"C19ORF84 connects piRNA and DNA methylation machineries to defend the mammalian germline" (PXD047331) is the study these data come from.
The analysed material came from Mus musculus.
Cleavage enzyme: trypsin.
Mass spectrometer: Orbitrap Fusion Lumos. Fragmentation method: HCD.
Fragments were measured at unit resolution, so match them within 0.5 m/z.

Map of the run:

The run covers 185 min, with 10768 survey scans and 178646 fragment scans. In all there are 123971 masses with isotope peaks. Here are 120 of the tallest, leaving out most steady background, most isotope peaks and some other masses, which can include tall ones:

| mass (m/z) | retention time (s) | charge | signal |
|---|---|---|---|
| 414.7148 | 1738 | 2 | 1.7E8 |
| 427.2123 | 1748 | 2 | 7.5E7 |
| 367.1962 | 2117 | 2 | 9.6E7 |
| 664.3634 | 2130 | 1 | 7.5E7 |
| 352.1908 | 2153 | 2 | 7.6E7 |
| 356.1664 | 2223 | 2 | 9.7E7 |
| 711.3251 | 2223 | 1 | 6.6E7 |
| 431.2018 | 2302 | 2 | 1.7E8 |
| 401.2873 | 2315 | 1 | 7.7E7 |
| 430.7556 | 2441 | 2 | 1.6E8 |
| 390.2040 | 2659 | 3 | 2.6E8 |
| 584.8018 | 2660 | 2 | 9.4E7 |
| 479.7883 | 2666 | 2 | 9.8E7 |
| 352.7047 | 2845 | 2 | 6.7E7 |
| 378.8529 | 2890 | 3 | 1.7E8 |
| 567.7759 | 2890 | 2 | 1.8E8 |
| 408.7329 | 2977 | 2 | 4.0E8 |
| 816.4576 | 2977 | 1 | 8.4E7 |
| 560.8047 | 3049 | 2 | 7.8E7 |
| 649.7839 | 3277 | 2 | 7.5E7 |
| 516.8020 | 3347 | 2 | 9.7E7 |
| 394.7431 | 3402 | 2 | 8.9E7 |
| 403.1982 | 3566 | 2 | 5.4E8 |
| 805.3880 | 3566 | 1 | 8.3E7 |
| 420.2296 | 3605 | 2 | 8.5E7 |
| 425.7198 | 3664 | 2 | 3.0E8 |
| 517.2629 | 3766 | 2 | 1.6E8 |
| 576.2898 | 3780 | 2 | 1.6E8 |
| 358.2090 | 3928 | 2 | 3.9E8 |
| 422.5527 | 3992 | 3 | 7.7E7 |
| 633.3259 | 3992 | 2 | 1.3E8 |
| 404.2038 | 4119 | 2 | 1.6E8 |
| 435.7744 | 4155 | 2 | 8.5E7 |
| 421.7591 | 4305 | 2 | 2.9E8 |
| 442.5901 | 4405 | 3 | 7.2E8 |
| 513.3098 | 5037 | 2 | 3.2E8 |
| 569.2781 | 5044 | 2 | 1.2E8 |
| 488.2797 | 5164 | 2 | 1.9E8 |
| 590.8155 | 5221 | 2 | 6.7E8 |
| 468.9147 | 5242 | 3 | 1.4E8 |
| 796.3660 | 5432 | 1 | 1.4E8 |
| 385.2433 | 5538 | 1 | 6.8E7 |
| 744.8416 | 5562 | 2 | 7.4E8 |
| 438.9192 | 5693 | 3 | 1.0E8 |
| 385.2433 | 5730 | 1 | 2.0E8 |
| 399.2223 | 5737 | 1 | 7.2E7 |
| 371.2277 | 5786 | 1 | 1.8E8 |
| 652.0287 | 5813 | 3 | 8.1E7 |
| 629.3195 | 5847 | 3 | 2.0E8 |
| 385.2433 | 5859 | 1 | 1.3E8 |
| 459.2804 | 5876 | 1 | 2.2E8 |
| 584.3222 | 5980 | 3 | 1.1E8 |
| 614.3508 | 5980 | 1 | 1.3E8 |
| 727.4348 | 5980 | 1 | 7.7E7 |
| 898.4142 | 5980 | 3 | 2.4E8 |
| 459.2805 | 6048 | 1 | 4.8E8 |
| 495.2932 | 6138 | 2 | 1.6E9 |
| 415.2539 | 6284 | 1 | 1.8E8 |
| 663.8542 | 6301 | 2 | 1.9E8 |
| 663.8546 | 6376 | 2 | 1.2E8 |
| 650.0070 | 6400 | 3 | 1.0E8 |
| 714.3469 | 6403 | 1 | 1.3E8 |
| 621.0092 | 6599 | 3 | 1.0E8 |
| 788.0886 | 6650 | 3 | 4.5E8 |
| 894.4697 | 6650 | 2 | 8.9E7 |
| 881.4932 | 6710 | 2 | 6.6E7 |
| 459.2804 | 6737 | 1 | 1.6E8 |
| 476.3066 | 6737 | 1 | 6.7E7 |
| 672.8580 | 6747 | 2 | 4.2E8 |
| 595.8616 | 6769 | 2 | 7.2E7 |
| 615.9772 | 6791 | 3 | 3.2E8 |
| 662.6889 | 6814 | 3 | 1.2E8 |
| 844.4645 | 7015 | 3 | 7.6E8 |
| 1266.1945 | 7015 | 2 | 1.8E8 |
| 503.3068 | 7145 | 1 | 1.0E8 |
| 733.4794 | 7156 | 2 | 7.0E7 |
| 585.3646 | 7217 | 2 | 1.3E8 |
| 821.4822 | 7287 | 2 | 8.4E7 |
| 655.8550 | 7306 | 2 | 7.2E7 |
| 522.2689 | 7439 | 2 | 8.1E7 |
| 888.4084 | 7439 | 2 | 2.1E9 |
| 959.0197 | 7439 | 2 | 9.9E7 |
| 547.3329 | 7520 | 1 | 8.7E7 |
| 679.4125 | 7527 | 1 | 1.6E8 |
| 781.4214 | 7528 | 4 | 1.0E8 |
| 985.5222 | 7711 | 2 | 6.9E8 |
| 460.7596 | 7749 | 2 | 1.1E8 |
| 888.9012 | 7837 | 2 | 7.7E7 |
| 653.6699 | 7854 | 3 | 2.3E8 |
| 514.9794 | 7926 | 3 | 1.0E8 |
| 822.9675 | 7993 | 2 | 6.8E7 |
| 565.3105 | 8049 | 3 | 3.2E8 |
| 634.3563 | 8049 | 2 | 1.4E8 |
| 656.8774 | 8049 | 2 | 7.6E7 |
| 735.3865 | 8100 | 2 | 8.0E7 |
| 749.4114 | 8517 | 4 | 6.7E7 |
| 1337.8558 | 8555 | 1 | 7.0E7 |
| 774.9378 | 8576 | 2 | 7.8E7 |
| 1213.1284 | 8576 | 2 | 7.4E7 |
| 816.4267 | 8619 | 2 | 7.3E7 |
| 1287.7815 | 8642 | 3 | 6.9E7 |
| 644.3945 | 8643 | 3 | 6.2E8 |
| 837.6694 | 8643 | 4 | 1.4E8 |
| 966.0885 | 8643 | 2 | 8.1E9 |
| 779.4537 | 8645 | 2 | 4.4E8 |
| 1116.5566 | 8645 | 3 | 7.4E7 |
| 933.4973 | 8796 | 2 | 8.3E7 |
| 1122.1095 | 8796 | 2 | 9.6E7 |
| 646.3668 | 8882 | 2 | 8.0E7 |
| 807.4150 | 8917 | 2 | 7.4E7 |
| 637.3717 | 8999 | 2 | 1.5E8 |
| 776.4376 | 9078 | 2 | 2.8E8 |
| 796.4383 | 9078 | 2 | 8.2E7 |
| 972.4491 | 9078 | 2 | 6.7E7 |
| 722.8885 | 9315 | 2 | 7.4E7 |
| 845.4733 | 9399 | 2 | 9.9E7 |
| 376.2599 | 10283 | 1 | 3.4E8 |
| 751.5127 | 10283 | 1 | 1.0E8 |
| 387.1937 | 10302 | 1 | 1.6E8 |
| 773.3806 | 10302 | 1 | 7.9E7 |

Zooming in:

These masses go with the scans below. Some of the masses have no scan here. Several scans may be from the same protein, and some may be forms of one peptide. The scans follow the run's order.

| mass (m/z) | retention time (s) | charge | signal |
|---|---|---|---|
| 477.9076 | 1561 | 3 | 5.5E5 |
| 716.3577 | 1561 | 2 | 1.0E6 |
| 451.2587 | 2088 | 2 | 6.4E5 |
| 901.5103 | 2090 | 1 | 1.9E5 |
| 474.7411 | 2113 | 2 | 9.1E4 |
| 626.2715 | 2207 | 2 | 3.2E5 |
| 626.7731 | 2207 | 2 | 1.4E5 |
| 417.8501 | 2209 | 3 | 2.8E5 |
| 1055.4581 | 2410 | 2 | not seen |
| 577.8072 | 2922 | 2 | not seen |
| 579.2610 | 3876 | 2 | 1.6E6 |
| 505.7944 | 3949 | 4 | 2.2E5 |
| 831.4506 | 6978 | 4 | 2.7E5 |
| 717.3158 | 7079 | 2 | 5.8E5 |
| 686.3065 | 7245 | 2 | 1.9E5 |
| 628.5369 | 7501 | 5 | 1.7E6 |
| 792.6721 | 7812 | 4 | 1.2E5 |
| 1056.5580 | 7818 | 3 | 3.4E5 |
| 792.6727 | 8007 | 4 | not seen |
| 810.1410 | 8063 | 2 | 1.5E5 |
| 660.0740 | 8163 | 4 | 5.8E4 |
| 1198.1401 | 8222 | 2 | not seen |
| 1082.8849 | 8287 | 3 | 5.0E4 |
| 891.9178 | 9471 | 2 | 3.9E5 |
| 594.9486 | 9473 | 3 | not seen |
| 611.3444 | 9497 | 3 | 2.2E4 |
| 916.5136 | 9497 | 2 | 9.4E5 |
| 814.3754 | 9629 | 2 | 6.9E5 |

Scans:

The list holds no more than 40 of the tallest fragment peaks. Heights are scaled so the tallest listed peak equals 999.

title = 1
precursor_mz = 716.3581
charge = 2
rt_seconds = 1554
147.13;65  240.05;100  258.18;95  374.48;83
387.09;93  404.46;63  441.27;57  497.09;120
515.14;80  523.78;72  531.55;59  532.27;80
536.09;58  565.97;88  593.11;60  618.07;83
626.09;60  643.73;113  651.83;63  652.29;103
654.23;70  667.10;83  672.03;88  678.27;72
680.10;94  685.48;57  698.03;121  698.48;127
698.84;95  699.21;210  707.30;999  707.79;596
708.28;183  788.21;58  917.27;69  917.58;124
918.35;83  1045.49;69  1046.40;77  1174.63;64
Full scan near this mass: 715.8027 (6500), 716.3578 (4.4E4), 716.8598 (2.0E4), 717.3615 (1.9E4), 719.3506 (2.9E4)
Suggested sequence: EQEKEQQKQEK, probability 0.99
From: TBC1 domain family member 10B (Tbc1d10b, Q8BHL3)
Assignments:
y1	147.13
b2-H2O	240.05
b2 or y2-H2O	258.18
b3	387.09
b4-H2O	497.09
b4	515.14
y4	532.27
b5-H2O	626.09
y10(2+)	652.29
parent-H2O(2+)	707.30
y6	788.21
y7	917.58
y8	1045.49
y9	1174.63

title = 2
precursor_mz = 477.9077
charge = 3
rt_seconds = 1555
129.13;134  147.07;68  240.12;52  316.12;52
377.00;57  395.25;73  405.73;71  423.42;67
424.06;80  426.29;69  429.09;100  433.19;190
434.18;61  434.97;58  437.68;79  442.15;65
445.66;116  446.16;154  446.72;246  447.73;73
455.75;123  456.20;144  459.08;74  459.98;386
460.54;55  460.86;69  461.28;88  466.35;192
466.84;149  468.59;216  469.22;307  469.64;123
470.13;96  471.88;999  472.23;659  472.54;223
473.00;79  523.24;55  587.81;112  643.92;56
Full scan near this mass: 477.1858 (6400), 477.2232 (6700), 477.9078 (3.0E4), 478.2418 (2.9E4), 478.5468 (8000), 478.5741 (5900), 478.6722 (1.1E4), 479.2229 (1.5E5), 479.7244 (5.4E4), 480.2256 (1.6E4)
Suggested sequence: EQEKEQQKQEK, probability 0.95
From: TBC1 domain family member 10B (Tbc1d10b, Q8BHL3)
Assignments:
y1-H2O	129.13
y1	147.07
b2-H2O	240.12
parent-H2O(3+)	471.88
y8(2+)	523.24
y9(2+)	587.81

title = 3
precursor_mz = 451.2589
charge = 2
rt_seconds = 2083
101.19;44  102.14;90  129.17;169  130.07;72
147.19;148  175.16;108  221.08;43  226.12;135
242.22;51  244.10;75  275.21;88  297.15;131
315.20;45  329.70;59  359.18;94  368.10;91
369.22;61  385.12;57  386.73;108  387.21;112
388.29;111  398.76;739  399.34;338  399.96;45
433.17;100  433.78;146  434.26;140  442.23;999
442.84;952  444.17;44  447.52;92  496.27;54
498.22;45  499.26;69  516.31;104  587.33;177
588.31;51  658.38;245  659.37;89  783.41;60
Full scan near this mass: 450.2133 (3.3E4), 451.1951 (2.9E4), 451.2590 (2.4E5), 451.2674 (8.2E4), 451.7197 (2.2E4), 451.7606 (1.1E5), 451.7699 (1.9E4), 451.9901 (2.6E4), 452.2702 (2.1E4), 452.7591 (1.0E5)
Suggested sequence: ENAAQLKK, probability 0.99
From: TBC1 domain family member 10B (Tbc1d10b, Q8BHL3)
Assignments:
a1	102.14
y1-H2O	129.17
y1	147.19
b2-H2O	226.12
b2	244.10
y2	275.21
b3-H2O	297.15
b3	315.20
y6(2+)	329.70
b4-H2O	368.10
y7(2+)	387.21
y3	388.29
parent-H2O(2+)	442.23
b5-H2O	496.27
y4-NH3	499.26
y4	516.31
y5	587.33
y5 13C	588.31
y6	658.38
y6 13C	659.37

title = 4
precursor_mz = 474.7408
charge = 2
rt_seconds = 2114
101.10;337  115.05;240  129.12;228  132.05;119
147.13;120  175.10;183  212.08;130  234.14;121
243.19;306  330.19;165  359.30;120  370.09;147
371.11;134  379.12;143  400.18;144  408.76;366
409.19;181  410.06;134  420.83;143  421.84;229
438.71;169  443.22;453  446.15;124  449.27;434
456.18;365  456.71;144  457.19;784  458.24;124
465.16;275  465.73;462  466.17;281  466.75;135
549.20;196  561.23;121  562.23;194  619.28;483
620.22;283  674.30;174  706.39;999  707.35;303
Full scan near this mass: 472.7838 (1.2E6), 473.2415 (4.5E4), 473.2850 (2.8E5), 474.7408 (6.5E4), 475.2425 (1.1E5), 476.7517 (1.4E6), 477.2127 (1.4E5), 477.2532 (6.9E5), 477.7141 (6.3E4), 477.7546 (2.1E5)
Suggested sequence: GGQSGLSQSK, probability 0.99
From: Lymphocyte-specific helicase (Hells, Q60848)
Assignments:
b2	115.05
y1-H2O	129.12
y1	147.13
y2	234.14
b3	243.19
b4	330.19
b5-NH3	370.09
y4	449.27
parent-H2O(2+)	465.73
y5	562.23
y6	619.28
y7	706.39
y7 13C	707.35

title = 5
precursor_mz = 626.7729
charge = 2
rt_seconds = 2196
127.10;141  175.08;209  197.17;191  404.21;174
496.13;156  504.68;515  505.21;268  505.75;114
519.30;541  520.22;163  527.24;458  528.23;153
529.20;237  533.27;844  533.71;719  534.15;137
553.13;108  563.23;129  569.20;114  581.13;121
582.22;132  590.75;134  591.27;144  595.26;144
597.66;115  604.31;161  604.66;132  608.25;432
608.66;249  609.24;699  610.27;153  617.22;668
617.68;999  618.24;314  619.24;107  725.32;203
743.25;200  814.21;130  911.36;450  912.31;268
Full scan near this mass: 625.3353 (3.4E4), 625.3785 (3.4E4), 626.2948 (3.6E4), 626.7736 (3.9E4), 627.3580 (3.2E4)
Suggested sequence: ADGPPASHDGGDR with an M+1 precursor, probability 0.99
From: TBC1 domain family member 10B (Tbc1d10b, Q8BHL3)
Assignments:
y1	175.08
y4	404.21
y10(2+)	504.68
y5	519.30
y5 13C	520.22
y11(2+)	533.27
y12(2+)	590.75
parent-H2O(2+)	617.22
y7	743.25
y8	814.21
y9	911.36
y9 13C	912.31

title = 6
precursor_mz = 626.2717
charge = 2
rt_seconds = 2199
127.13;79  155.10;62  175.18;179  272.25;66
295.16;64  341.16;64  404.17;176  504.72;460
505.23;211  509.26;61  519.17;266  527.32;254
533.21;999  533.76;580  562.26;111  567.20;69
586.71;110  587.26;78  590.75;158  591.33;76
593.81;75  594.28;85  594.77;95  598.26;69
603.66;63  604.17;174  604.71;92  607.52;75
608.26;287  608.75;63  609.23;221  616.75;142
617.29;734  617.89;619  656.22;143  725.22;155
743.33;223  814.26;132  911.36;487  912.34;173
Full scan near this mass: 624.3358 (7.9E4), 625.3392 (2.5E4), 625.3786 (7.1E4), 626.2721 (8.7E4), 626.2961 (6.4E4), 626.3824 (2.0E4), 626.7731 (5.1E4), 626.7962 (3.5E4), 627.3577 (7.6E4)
Suggested sequence: ADGPPASHDGGDR, probability 0.99
From: TBC1 domain family member 10B (Tbc1d10b, Q8BHL3)
Assignments:
y1	175.18
y2-H2O	272.25
b4	341.16
y4	404.17
y10(2+)	504.72
b6	509.26
y5	519.17
y11(2+)	533.21
y12(2+)	590.75
parent-H2O(2+)	617.29
y6	656.22
y7-H2O	725.22
y7	743.33
y8	814.26
y9	911.36
y9 13C	912.34

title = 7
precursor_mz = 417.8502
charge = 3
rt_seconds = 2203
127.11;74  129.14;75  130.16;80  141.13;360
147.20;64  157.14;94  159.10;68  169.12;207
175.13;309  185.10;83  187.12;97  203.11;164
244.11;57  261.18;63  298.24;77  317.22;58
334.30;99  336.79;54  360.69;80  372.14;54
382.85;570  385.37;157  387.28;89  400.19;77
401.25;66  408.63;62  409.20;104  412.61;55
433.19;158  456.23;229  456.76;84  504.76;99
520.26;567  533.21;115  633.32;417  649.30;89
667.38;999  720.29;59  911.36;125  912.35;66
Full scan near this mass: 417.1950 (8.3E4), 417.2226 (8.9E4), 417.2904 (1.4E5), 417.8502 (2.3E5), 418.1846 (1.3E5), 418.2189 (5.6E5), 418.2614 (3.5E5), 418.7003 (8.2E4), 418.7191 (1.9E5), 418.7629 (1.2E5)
Same neutral mass as scan 6, at another charge and at about the same time. The peaks in common include that scan's y1, y9, y10(2+) and y11(2+).
Suggested sequence: ADGPPASHDGGDR, probability 0.90
From: TBC1 domain family member 10B (Tbc1d10b, Q8BHL3)
Assignments:
y1-H2O	157.14
a2	159.10
b2-H2O	169.12
y1	175.13
b2	187.12
b3	244.11
y7(2+)	372.14
y4-NH3	387.28
y9(2+)	456.23
y10(2+)	504.76
y11(2+)	533.21
y9	911.36
y9 13C	912.35

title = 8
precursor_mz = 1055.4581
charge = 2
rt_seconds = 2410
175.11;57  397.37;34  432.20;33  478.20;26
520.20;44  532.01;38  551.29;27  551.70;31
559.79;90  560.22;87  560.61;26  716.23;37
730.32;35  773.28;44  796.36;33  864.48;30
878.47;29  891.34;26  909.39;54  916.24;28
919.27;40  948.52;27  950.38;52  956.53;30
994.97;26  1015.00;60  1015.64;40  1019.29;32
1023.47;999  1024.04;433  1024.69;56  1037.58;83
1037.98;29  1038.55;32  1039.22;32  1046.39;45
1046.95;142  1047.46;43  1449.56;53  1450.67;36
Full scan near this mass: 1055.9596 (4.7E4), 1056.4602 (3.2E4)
Suggested sequence: RM[+15.9949]QNDSAENETAEGEEKR, probability 0.90
From: Caldesmon 1 (Cald1, E9QA16)
Assignments:
y1	175.11
y13-H2O(2+)	716.23
y8	919.27
parent-H2O(2+)	1046.39
y13	1449.56
y13 13C	1450.67

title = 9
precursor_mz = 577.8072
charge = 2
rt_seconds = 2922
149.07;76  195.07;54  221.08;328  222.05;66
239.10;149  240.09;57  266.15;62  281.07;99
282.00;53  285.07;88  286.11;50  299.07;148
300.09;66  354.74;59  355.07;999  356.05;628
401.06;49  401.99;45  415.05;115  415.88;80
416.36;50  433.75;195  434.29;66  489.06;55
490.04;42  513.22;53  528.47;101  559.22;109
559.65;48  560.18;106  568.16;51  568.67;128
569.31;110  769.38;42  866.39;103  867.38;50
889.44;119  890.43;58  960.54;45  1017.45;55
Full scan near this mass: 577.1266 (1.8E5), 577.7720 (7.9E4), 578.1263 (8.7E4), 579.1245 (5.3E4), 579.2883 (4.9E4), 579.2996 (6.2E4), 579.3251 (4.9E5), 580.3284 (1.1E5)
Suggested sequence: HGAPAAPSPPPR, probability 0.90
From: TBC1 domain family member 10B (Tbc1d10b, Q8BHL3)
Assignments:
b2	195.07
b3	266.15
b5-H2O	416.36
b5	434.29
parent-H2O(2+)	568.67
y9	889.44
y9 13C	890.43
y10	960.54
y11	1017.45

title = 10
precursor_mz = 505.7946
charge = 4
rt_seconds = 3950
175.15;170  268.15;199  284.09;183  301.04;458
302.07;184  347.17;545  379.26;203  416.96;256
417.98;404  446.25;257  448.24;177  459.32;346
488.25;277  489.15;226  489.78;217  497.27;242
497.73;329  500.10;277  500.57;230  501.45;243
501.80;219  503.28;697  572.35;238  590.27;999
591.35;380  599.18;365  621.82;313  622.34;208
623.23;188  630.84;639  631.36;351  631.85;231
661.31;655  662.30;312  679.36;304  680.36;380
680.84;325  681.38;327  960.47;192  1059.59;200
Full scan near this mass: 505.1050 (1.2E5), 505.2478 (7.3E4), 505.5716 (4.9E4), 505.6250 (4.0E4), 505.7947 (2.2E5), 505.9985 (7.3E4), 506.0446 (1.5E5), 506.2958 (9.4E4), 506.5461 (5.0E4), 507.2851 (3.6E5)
Suggested sequence: TAKPPLAPKPGTTVASGVTAR, probability 0.99
From: TBC1 domain family member 10B (Tbc1d10b, Q8BHL3)
Assignments:
y1	175.15
b3-NH3	284.09
b3	301.04
y3	347.17
y4	446.25
y5	503.28
y6	590.27
y6 13C	591.35
b13-H2O(2+)	621.82
b13(2+)	630.84
y7	661.31
y7 13C	662.30
b7	679.36
b14(2+)	680.36
y20(2+)	960.47

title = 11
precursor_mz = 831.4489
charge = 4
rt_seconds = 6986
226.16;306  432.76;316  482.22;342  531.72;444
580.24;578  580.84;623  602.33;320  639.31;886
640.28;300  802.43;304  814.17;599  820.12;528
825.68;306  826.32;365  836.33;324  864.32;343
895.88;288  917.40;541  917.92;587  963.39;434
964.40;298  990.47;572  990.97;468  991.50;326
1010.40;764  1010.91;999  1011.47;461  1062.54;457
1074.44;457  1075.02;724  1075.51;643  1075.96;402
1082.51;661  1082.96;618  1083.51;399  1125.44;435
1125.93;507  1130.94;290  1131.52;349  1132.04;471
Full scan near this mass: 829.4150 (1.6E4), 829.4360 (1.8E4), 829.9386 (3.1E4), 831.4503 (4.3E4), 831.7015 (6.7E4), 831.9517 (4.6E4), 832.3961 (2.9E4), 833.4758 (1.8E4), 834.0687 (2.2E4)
Suggested sequence: RASAGPVPGAVVIAEGLHPSLPSPTGNSTPLGTSK, probability 0.90
From: TBC1 domain family member 10B (Tbc1d10b, Q8BHL3)
Assignments:
b10(2+)	432.76
b11(2+)	482.22
b12(2+) or y11(2+)	531.72
y6	602.33
b7	639.31
b7 13C	640.28
b10	864.32
y28(3+)	895.88
b11	963.39
b11 13C	964.40
b21(2+)	990.47
y11 or b12	1062.54
y22(2+)	1075.02
b23(2+)	1082.51
y23(2+) or b24(2+)	1130.94

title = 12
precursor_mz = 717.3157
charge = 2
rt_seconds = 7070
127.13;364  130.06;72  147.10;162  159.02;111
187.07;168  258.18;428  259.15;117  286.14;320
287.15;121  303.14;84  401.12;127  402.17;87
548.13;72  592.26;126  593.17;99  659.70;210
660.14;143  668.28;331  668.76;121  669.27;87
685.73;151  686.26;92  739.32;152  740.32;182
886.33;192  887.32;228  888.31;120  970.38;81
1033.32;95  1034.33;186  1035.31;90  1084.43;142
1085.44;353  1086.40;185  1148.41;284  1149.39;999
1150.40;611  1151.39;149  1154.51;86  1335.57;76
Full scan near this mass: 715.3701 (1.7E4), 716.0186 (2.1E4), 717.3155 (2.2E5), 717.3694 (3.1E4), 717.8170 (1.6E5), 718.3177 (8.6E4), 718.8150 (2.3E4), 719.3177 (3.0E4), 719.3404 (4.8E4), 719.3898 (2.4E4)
Suggested sequence: VWDM[+15.9949]FFC[+57.0215]EGVK, probability 0.99
From: TBC1 domain family member 10B (Tbc1d10b, Q8BHL3) (or a close relative)
Assignments:
y1-NH3	130.06
y1	147.10
imm W	159.02
a2	258.18
b2	286.14
y3	303.14
b3	401.12
b4	548.13
y5	592.26
y6	739.32
y7	886.33
y8	1033.32
y9	1148.41

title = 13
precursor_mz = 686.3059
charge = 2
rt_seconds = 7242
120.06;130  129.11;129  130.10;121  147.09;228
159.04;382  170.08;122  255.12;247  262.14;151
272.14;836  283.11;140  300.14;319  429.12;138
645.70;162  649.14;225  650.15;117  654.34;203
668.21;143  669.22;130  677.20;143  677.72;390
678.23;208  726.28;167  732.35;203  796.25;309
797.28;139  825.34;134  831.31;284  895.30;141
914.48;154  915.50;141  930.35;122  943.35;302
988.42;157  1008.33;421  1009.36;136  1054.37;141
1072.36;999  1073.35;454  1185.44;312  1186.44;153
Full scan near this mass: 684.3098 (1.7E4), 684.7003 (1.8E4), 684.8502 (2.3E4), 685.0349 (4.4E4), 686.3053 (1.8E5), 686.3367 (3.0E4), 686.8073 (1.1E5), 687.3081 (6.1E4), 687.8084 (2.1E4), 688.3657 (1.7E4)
Suggested sequence: WLEM[+15.9949]FSNWDK, probability 0.99
From: TBC1 domain family member 10B (Tbc1d10b, Q8BHL3)
Assignments:
imm F	120.06
y1-H2O	129.11
y1	147.09
y2	262.14
a2	272.14
b2-NH3	283.11
b2	300.14
b3	429.12
y5	649.14
y5 13C	650.15
parent-H2O(2+)	677.72
parent-NH3(2+)	678.23
y6	796.25
y6 13C	797.28
y7	943.35
y8-H2O	1054.37
y8	1072.36
y8 13C	1073.35
y9	1185.44
y9 13C	1186.44

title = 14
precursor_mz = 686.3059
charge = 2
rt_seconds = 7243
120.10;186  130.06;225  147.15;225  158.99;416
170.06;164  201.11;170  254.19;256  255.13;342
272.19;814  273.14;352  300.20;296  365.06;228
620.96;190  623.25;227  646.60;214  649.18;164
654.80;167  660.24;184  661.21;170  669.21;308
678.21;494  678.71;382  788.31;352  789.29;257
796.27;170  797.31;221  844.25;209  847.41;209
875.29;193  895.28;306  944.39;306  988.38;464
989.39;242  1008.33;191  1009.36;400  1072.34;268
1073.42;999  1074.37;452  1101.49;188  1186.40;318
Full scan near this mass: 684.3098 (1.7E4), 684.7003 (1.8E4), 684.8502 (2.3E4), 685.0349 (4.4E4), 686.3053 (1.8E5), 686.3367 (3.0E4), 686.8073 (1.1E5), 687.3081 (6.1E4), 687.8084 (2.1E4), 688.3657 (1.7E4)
The same precursor as scan 13 and at about the same time. The peaks in common include that scan's b2, y1, y5, y6 and y8.
Suggested sequence: WLEM[+15.9949]FSNWDK, probability 0.90
From: TBC1 domain family member 10B (Tbc1d10b, Q8BHL3)
Assignments:
imm F	120.10
y1-NH3	130.06
y1	147.15
a2	272.19
b2	300.20
y5	649.18
parent-NH3(2+)	678.21
y6	796.27
y8	1072.34

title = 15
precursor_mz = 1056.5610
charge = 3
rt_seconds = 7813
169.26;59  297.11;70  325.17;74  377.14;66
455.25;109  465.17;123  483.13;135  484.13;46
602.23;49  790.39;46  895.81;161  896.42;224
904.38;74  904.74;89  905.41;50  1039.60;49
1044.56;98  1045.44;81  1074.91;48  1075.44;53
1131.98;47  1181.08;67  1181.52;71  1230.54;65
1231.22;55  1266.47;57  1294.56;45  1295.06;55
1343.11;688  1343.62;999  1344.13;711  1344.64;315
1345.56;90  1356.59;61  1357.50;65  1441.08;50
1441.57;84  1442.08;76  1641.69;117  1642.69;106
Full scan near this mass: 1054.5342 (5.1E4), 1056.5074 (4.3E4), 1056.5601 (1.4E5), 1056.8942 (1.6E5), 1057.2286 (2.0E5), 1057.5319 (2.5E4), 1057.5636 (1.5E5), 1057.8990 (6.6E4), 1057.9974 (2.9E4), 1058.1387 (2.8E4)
Against scan 11, the neutral mass is about 155.11 Da lighter. Recurring here: that scan's y6, y22(2+) and y28(3+).
Suggested sequence: ASAGPVPGAVVIAEGLHPSLPSPTGN[+0.9840]STPLGTSK, probability 0.70
From: TBC1 domain family member 10B (Tbc1d10b, Q8BHL3), if the peptide is right
Assignments:
a6	455.25
b6-H2O	465.17
b6	483.13
b6 13C	484.13
y6	602.23
y8	790.39
y28(3+)	895.81
y21(2+)	1039.60
b23-H2O(2+) or b23-NH3(2+)	1044.56
y22(2+)	1075.44
y26(2+)	1266.47
y27(2+)	1295.06
y28(2+)	1343.62
y30(2+)	1441.57
y17	1641.69
y17 13C	1642.69

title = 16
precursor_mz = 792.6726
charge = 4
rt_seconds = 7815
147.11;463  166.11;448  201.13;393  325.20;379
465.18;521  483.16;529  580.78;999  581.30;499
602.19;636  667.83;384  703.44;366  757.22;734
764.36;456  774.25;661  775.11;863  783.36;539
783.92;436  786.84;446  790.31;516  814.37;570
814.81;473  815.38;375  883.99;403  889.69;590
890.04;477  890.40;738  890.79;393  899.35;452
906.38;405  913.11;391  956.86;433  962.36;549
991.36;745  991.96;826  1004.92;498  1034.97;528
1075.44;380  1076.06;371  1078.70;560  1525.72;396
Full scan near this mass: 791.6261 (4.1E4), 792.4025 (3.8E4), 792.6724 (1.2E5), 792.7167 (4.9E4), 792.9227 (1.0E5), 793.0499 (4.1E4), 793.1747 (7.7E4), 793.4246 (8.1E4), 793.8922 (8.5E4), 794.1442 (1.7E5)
Against scan 11, this peptide measures about 155.11 Da lighter. Shared peaks include that scan's y6 and y22(2+). Moved by the same mass, divided by the ion's charge: that scan's b23(2+) to 1004.92 (b22(2+) here).
Suggested sequence: ASAGPVPGAVVIAEGLHPSLPSPTGN[+0.9840]STPLGTSK, probability 0.70; ASAGPVPGAVVIAEGLHPSLPSPTGNSTPLGTSK with an M+1 precursor, probability 0.10
From: TBC1 domain family member 10B (Tbc1d10b, Q8BHL3), if the peptide is right
Assignments, assuming the first:
y1	147.11
b6-H2O	465.18
b6	483.16
y12(2+)	580.78
y6	602.19
y7	703.44
b17(2+)	764.36
y8	790.31
y18(2+)	890.40
b11	906.38
y10	962.36
b22(2+)	1004.92
y22(2+)	1075.44

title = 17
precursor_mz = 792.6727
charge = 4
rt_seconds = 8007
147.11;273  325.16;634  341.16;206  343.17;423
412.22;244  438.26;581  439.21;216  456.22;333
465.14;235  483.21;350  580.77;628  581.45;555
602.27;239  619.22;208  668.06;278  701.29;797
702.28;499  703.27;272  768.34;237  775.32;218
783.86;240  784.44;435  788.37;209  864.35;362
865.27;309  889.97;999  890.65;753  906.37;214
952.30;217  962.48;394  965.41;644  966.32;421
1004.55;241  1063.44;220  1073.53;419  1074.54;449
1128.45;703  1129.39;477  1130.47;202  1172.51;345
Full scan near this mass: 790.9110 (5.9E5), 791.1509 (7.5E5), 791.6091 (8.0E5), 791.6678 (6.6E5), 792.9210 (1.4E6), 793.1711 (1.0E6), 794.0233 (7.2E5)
Suggested sequence: ASAGPVPGAVVIAEGLHPSLPSPTGN[+0.9840]STPLGTSK, probability 0.70; ASAGPVPGAVVIAEGLHPSLPSPTGNSTPLGTSK with an M+1 precursor, probability 0.15
From: TBC1 domain family member 10B (Tbc1d10b, Q8BHL3)
Assignments, assuming the first:
y1	147.11
b6	483.21
y12(2+)	580.77
y6	602.27
b8-H2O	619.22
parent-H2O(4+)	788.37
y18(2+)	889.97
b11	906.37
b21-H2O(2+)	952.30
y10	962.48
b22(2+)	1004.55
y11	1063.44

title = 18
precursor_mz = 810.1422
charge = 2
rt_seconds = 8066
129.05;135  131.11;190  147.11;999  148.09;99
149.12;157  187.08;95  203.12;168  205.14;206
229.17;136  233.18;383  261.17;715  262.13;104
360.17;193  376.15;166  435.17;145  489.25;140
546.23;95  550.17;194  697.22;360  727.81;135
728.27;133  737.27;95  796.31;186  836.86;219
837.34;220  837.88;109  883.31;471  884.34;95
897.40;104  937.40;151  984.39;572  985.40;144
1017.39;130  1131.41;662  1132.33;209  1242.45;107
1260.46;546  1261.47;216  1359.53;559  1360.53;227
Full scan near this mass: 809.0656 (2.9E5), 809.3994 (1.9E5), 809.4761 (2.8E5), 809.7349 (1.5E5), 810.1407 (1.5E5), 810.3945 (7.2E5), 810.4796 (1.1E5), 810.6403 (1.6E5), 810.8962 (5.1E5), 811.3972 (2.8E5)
Suggested sequence: no confident match

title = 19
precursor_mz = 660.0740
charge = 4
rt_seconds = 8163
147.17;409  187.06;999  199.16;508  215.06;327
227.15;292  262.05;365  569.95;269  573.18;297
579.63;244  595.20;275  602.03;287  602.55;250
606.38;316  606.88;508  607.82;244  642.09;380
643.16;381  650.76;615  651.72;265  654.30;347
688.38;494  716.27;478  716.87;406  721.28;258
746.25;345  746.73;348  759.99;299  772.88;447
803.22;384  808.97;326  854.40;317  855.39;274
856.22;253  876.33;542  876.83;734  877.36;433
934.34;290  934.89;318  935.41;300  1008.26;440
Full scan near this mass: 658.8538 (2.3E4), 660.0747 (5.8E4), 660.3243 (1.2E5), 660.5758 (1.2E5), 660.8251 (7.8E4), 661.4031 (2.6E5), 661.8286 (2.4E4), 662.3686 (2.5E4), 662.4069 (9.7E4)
Suggested sequence: DVFNM[+15.9949]FC[+57.0215]YLGPHLSHDPILFAK, probability 0.90
From: THO complex subunit 2 (Thoc2, B1AZI6)
Assignments:
y1	147.17
a2	187.06
b2	215.06
y15(3+)	569.95
a5	595.20
b16(3+)	650.76
y6	688.38
y13(2+)	716.27
y14(2+)	772.88
y7	803.22
y15(2+)	854.40
y16(2+)	934.89
y17(2+)	1008.26

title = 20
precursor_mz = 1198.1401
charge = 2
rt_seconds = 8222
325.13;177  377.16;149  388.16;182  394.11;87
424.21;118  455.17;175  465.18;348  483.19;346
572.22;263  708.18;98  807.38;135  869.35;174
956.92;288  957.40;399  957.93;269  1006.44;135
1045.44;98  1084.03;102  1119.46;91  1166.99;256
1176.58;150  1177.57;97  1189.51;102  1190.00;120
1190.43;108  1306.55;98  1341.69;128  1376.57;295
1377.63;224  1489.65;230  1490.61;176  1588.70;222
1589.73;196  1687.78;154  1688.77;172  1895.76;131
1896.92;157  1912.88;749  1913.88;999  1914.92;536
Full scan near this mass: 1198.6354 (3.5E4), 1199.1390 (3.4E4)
Suggested sequence: ASAGPVPGAVVIAEGLHPSLPSPTGN, probability 0.90
From: TBC1 domain family member 10B (Tbc1d10b, Q8BHL3)
Assignments:
y4	388.16
a6	455.17
b6-H2O	465.18
b6	483.19
y6	572.22
b9	708.18
b10	807.38
y9	869.35
y20(2+)	957.40
y10	1006.44
y23(2+)	1084.03
y11	1119.46
y12	1176.58
y12 13C	1177.57
parent-NH3(2+)	1190.00
y14	1376.57
y14 13C	1377.63
y15	1489.65
y15 13C	1490.61
y16	1588.70
y16 13C	1589.73
y17	1687.78
y17 13C	1688.77
y20	1912.88
y20 13C	1913.88

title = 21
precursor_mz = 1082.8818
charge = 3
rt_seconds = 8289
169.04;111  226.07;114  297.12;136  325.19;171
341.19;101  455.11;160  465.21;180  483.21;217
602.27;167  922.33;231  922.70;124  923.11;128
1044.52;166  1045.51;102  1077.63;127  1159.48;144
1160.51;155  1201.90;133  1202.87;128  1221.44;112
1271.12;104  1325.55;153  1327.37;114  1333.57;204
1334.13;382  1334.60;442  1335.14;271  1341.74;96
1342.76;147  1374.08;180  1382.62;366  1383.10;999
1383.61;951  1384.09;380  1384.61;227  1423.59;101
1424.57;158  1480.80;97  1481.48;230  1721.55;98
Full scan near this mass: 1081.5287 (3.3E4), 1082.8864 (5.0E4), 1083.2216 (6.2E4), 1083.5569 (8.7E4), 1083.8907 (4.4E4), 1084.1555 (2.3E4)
Suggested sequence: ASAGPVPGAVVIAEGLHPSLPS[+79.9663]PTGNSTPLGTSK, probability 0.30; ASAGPVPGAVVIAEGLHPSLPSPTGNST[+79.9663]PLGTSK, probability 0.15; ASAGPVPGAVVIAEGLHPSLPSPTGNS[+79.9663]TPLGTSK, probability 0.10
From: TBC1 domain family member 10B (Tbc1d10b, Q8BHL3), if the peptide is right
Assignments, assuming the first:
a6	455.11
b6-H2O	465.21
b6	483.21
y6	602.27
y28(3+)	922.33
b22(2+) or y11-H2O	1044.52
y12	1159.48
y25-H3PO4(2+)	1221.44
y27(2+)	1334.60
y28-NH3(2+) or y28-H2O(2+)	1374.08
y28(2+)	1383.10
y29-H3PO4(2+)	1383.61
y14	1423.59
y30(2+)	1480.80

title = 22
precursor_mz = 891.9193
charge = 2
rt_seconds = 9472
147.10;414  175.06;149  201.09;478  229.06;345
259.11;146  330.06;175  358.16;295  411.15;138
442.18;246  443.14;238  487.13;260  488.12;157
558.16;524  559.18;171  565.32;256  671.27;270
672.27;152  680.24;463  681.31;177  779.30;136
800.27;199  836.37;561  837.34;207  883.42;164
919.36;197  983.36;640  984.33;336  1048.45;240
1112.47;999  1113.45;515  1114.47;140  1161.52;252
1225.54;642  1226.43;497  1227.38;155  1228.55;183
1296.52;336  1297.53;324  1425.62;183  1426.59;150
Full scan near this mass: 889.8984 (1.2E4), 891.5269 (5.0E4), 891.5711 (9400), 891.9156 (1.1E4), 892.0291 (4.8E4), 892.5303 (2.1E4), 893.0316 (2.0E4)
Suggested sequence: DLEEALEM[+15.9949]GVDW[+3.9949]SLR, probability 0.85
From: RNA-splicing ligase RtcB homolog (Rtcb, Q99LF4)
Assignments:
y1	175.06
a2	201.09
b2	229.06
a3	330.06
b3 or y3-NH3	358.16
b4	487.13
b5	558.16
b5 13C	559.18
y4	565.32
b6	671.27
b6 13C	672.27
y5	680.24
y5 13C	681.31
y6	779.30
b7	800.27
y7	836.37
y7 13C	837.34
a8	919.36
y8	983.36
y8 13C	984.33
y9	1112.47
y9 13C	1113.45
y10	1225.54
y10 13C	1226.43
y11	1296.52
y11 13C	1297.53
y12	1425.62
y12 13C	1426.59

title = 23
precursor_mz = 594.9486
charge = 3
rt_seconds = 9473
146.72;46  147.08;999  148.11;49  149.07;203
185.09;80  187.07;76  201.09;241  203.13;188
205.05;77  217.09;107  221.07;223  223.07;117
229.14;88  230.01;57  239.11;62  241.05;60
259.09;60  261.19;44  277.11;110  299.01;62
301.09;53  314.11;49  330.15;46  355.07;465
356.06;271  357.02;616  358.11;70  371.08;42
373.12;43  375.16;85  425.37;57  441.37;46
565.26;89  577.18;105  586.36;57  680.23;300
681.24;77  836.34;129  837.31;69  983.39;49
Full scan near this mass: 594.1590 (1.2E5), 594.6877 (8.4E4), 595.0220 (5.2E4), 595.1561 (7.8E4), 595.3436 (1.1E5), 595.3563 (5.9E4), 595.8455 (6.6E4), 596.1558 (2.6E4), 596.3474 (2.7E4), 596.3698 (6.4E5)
Same neutral mass as scan 22, at another charge and at about the same time. Shared peaks include scan 22's b2, y4, y5, y7 and y8.
Suggested sequence: DLEEALEM[+15.9949]GVDW[+3.9949]SLR, probability 0.90
From: RNA-splicing ligase RtcB homolog (Rtcb, Q99LF4)
Assignments:
a2	201.09
b2	229.14
a3	330.15
y3	375.16
y4	565.26
y5	680.23
y5 13C	681.24
y7	836.34
y7 13C	837.31
y8	983.39

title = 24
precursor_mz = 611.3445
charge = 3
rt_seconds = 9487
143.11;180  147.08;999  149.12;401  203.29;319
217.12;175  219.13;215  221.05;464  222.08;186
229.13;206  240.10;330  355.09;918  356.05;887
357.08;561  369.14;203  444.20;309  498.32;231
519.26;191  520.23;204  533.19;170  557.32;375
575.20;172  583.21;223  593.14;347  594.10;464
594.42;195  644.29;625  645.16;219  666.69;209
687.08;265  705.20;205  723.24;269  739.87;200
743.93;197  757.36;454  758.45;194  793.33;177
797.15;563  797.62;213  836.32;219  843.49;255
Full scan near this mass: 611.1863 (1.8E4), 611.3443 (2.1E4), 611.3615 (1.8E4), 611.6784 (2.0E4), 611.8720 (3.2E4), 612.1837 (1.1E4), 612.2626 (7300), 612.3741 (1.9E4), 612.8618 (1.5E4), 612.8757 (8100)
Suggested sequence: [-17.0265]-QQPPLGPSSSLLSLPSLK, probability 0.90
From: TBC1 domain family member 10B (Tbc1d10b, Q8BHL3)
Assignments:
y1	147.08
b2	240.10
y4	444.20
a5	519.26
y5	557.32
y6	644.29
y6 13C	645.16
y7	757.36
y7 13C	758.45
y16(2+)	797.15
b17(2+)	843.49

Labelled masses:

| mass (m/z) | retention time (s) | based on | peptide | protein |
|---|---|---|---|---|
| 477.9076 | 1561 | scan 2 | EQEKEQQKQEK | Tbc1d10b |
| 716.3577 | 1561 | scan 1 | EQEKEQQKQEK | Tbc1d10b |
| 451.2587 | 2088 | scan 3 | ENAAQLKK | Tbc1d10b |
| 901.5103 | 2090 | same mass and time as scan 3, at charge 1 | ENAAQLKK | Tbc1d10b |
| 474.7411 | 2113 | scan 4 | GGQSGLSQSK | Hells |
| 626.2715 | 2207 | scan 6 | ADGPPASHDGGDR | Tbc1d10b |
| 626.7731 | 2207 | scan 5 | ADGPPASHDGGDR with an M+1 precursor | Tbc1d10b |
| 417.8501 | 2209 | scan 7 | ADGPPASHDGGDR | Tbc1d10b |
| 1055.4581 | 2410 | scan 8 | RM[+15.9949]QNDSAENETAEGEEKR | Cald1 |
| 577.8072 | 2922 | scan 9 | HGAPAAPSPPPR | Tbc1d10b |
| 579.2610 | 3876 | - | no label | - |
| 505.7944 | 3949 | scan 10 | TAKPPLAPKPGTTVASGVTAR | Tbc1d10b |
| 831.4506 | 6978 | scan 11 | RASAGPVPGAVVIAEGLHPSLPSPTGNSTPLGTSK | Tbc1d10b |
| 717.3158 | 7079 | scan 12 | VWDM[+15.9949]FFC[+57.0215]EGVK | Tbc1d10b (or a close relative) |
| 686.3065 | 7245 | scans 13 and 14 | WLEM[+15.9949]FSNWDK | Tbc1d10b |
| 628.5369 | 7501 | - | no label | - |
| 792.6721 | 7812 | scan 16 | ASAGPVPGAVVIAEGLHPSLPSPTGN[+0.9840]STPLGTSK (uncertain) | Tbc1d10b, if the peptide is right |
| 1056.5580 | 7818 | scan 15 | ASAGPVPGAVVIAEGLHPSLPSPTGN[+0.9840]STPLGTSK (uncertain) | Tbc1d10b, if the peptide is right |
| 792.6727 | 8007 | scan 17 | ASAGPVPGAVVIAEGLHPSLPSPTGN[+0.9840]STPLGTSK (uncertain) | Tbc1d10b |
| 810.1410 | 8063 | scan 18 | no label | - |
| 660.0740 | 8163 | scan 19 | DVFNM[+15.9949]FC[+57.0215]YLGPHLSHDPILFAK | Thoc2 |
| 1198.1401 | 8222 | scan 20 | ASAGPVPGAVVIAEGLHPSLPSPTGN | Tbc1d10b |
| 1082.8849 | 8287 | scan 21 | ASAGPVPGAVVIAEGLHPSLPS[+79.9663]PTGNSTPLGTSK (only a guess) | Tbc1d10b, if the peptide is right |
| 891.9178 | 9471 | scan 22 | DLEEALEM[+15.9949]GVDW[+3.9949]SLR | Rtcb |
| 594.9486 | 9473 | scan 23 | DLEEALEM[+15.9949]GVDW[+3.9949]SLR | Rtcb |
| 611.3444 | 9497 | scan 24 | [-17.0265]-QQPPLGPSSSLLSLPSLK | Tbc1d10b |
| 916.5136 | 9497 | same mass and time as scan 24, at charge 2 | [-17.0265]-QQPPLGPSSSLLSLPSLK | Tbc1d10b |
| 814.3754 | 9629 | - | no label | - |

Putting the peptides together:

- Scans 1, 2, 3, 5, 6, 7, 9, 10, 11, 12, 13, 14, 17, 20 and 24: 11 peptides of TBC1 domain family member 10B (Tbc1d10b, Q8BHL3). These scans cover residues 15-26, 150-170, 321-330, 526-536, 599-606, 635-652, 671-705, 745-755 and 775-787 of its 798 residues. 1 of the peptides could also come from a close relative. Scans 15, 16 and 21 may belong here too.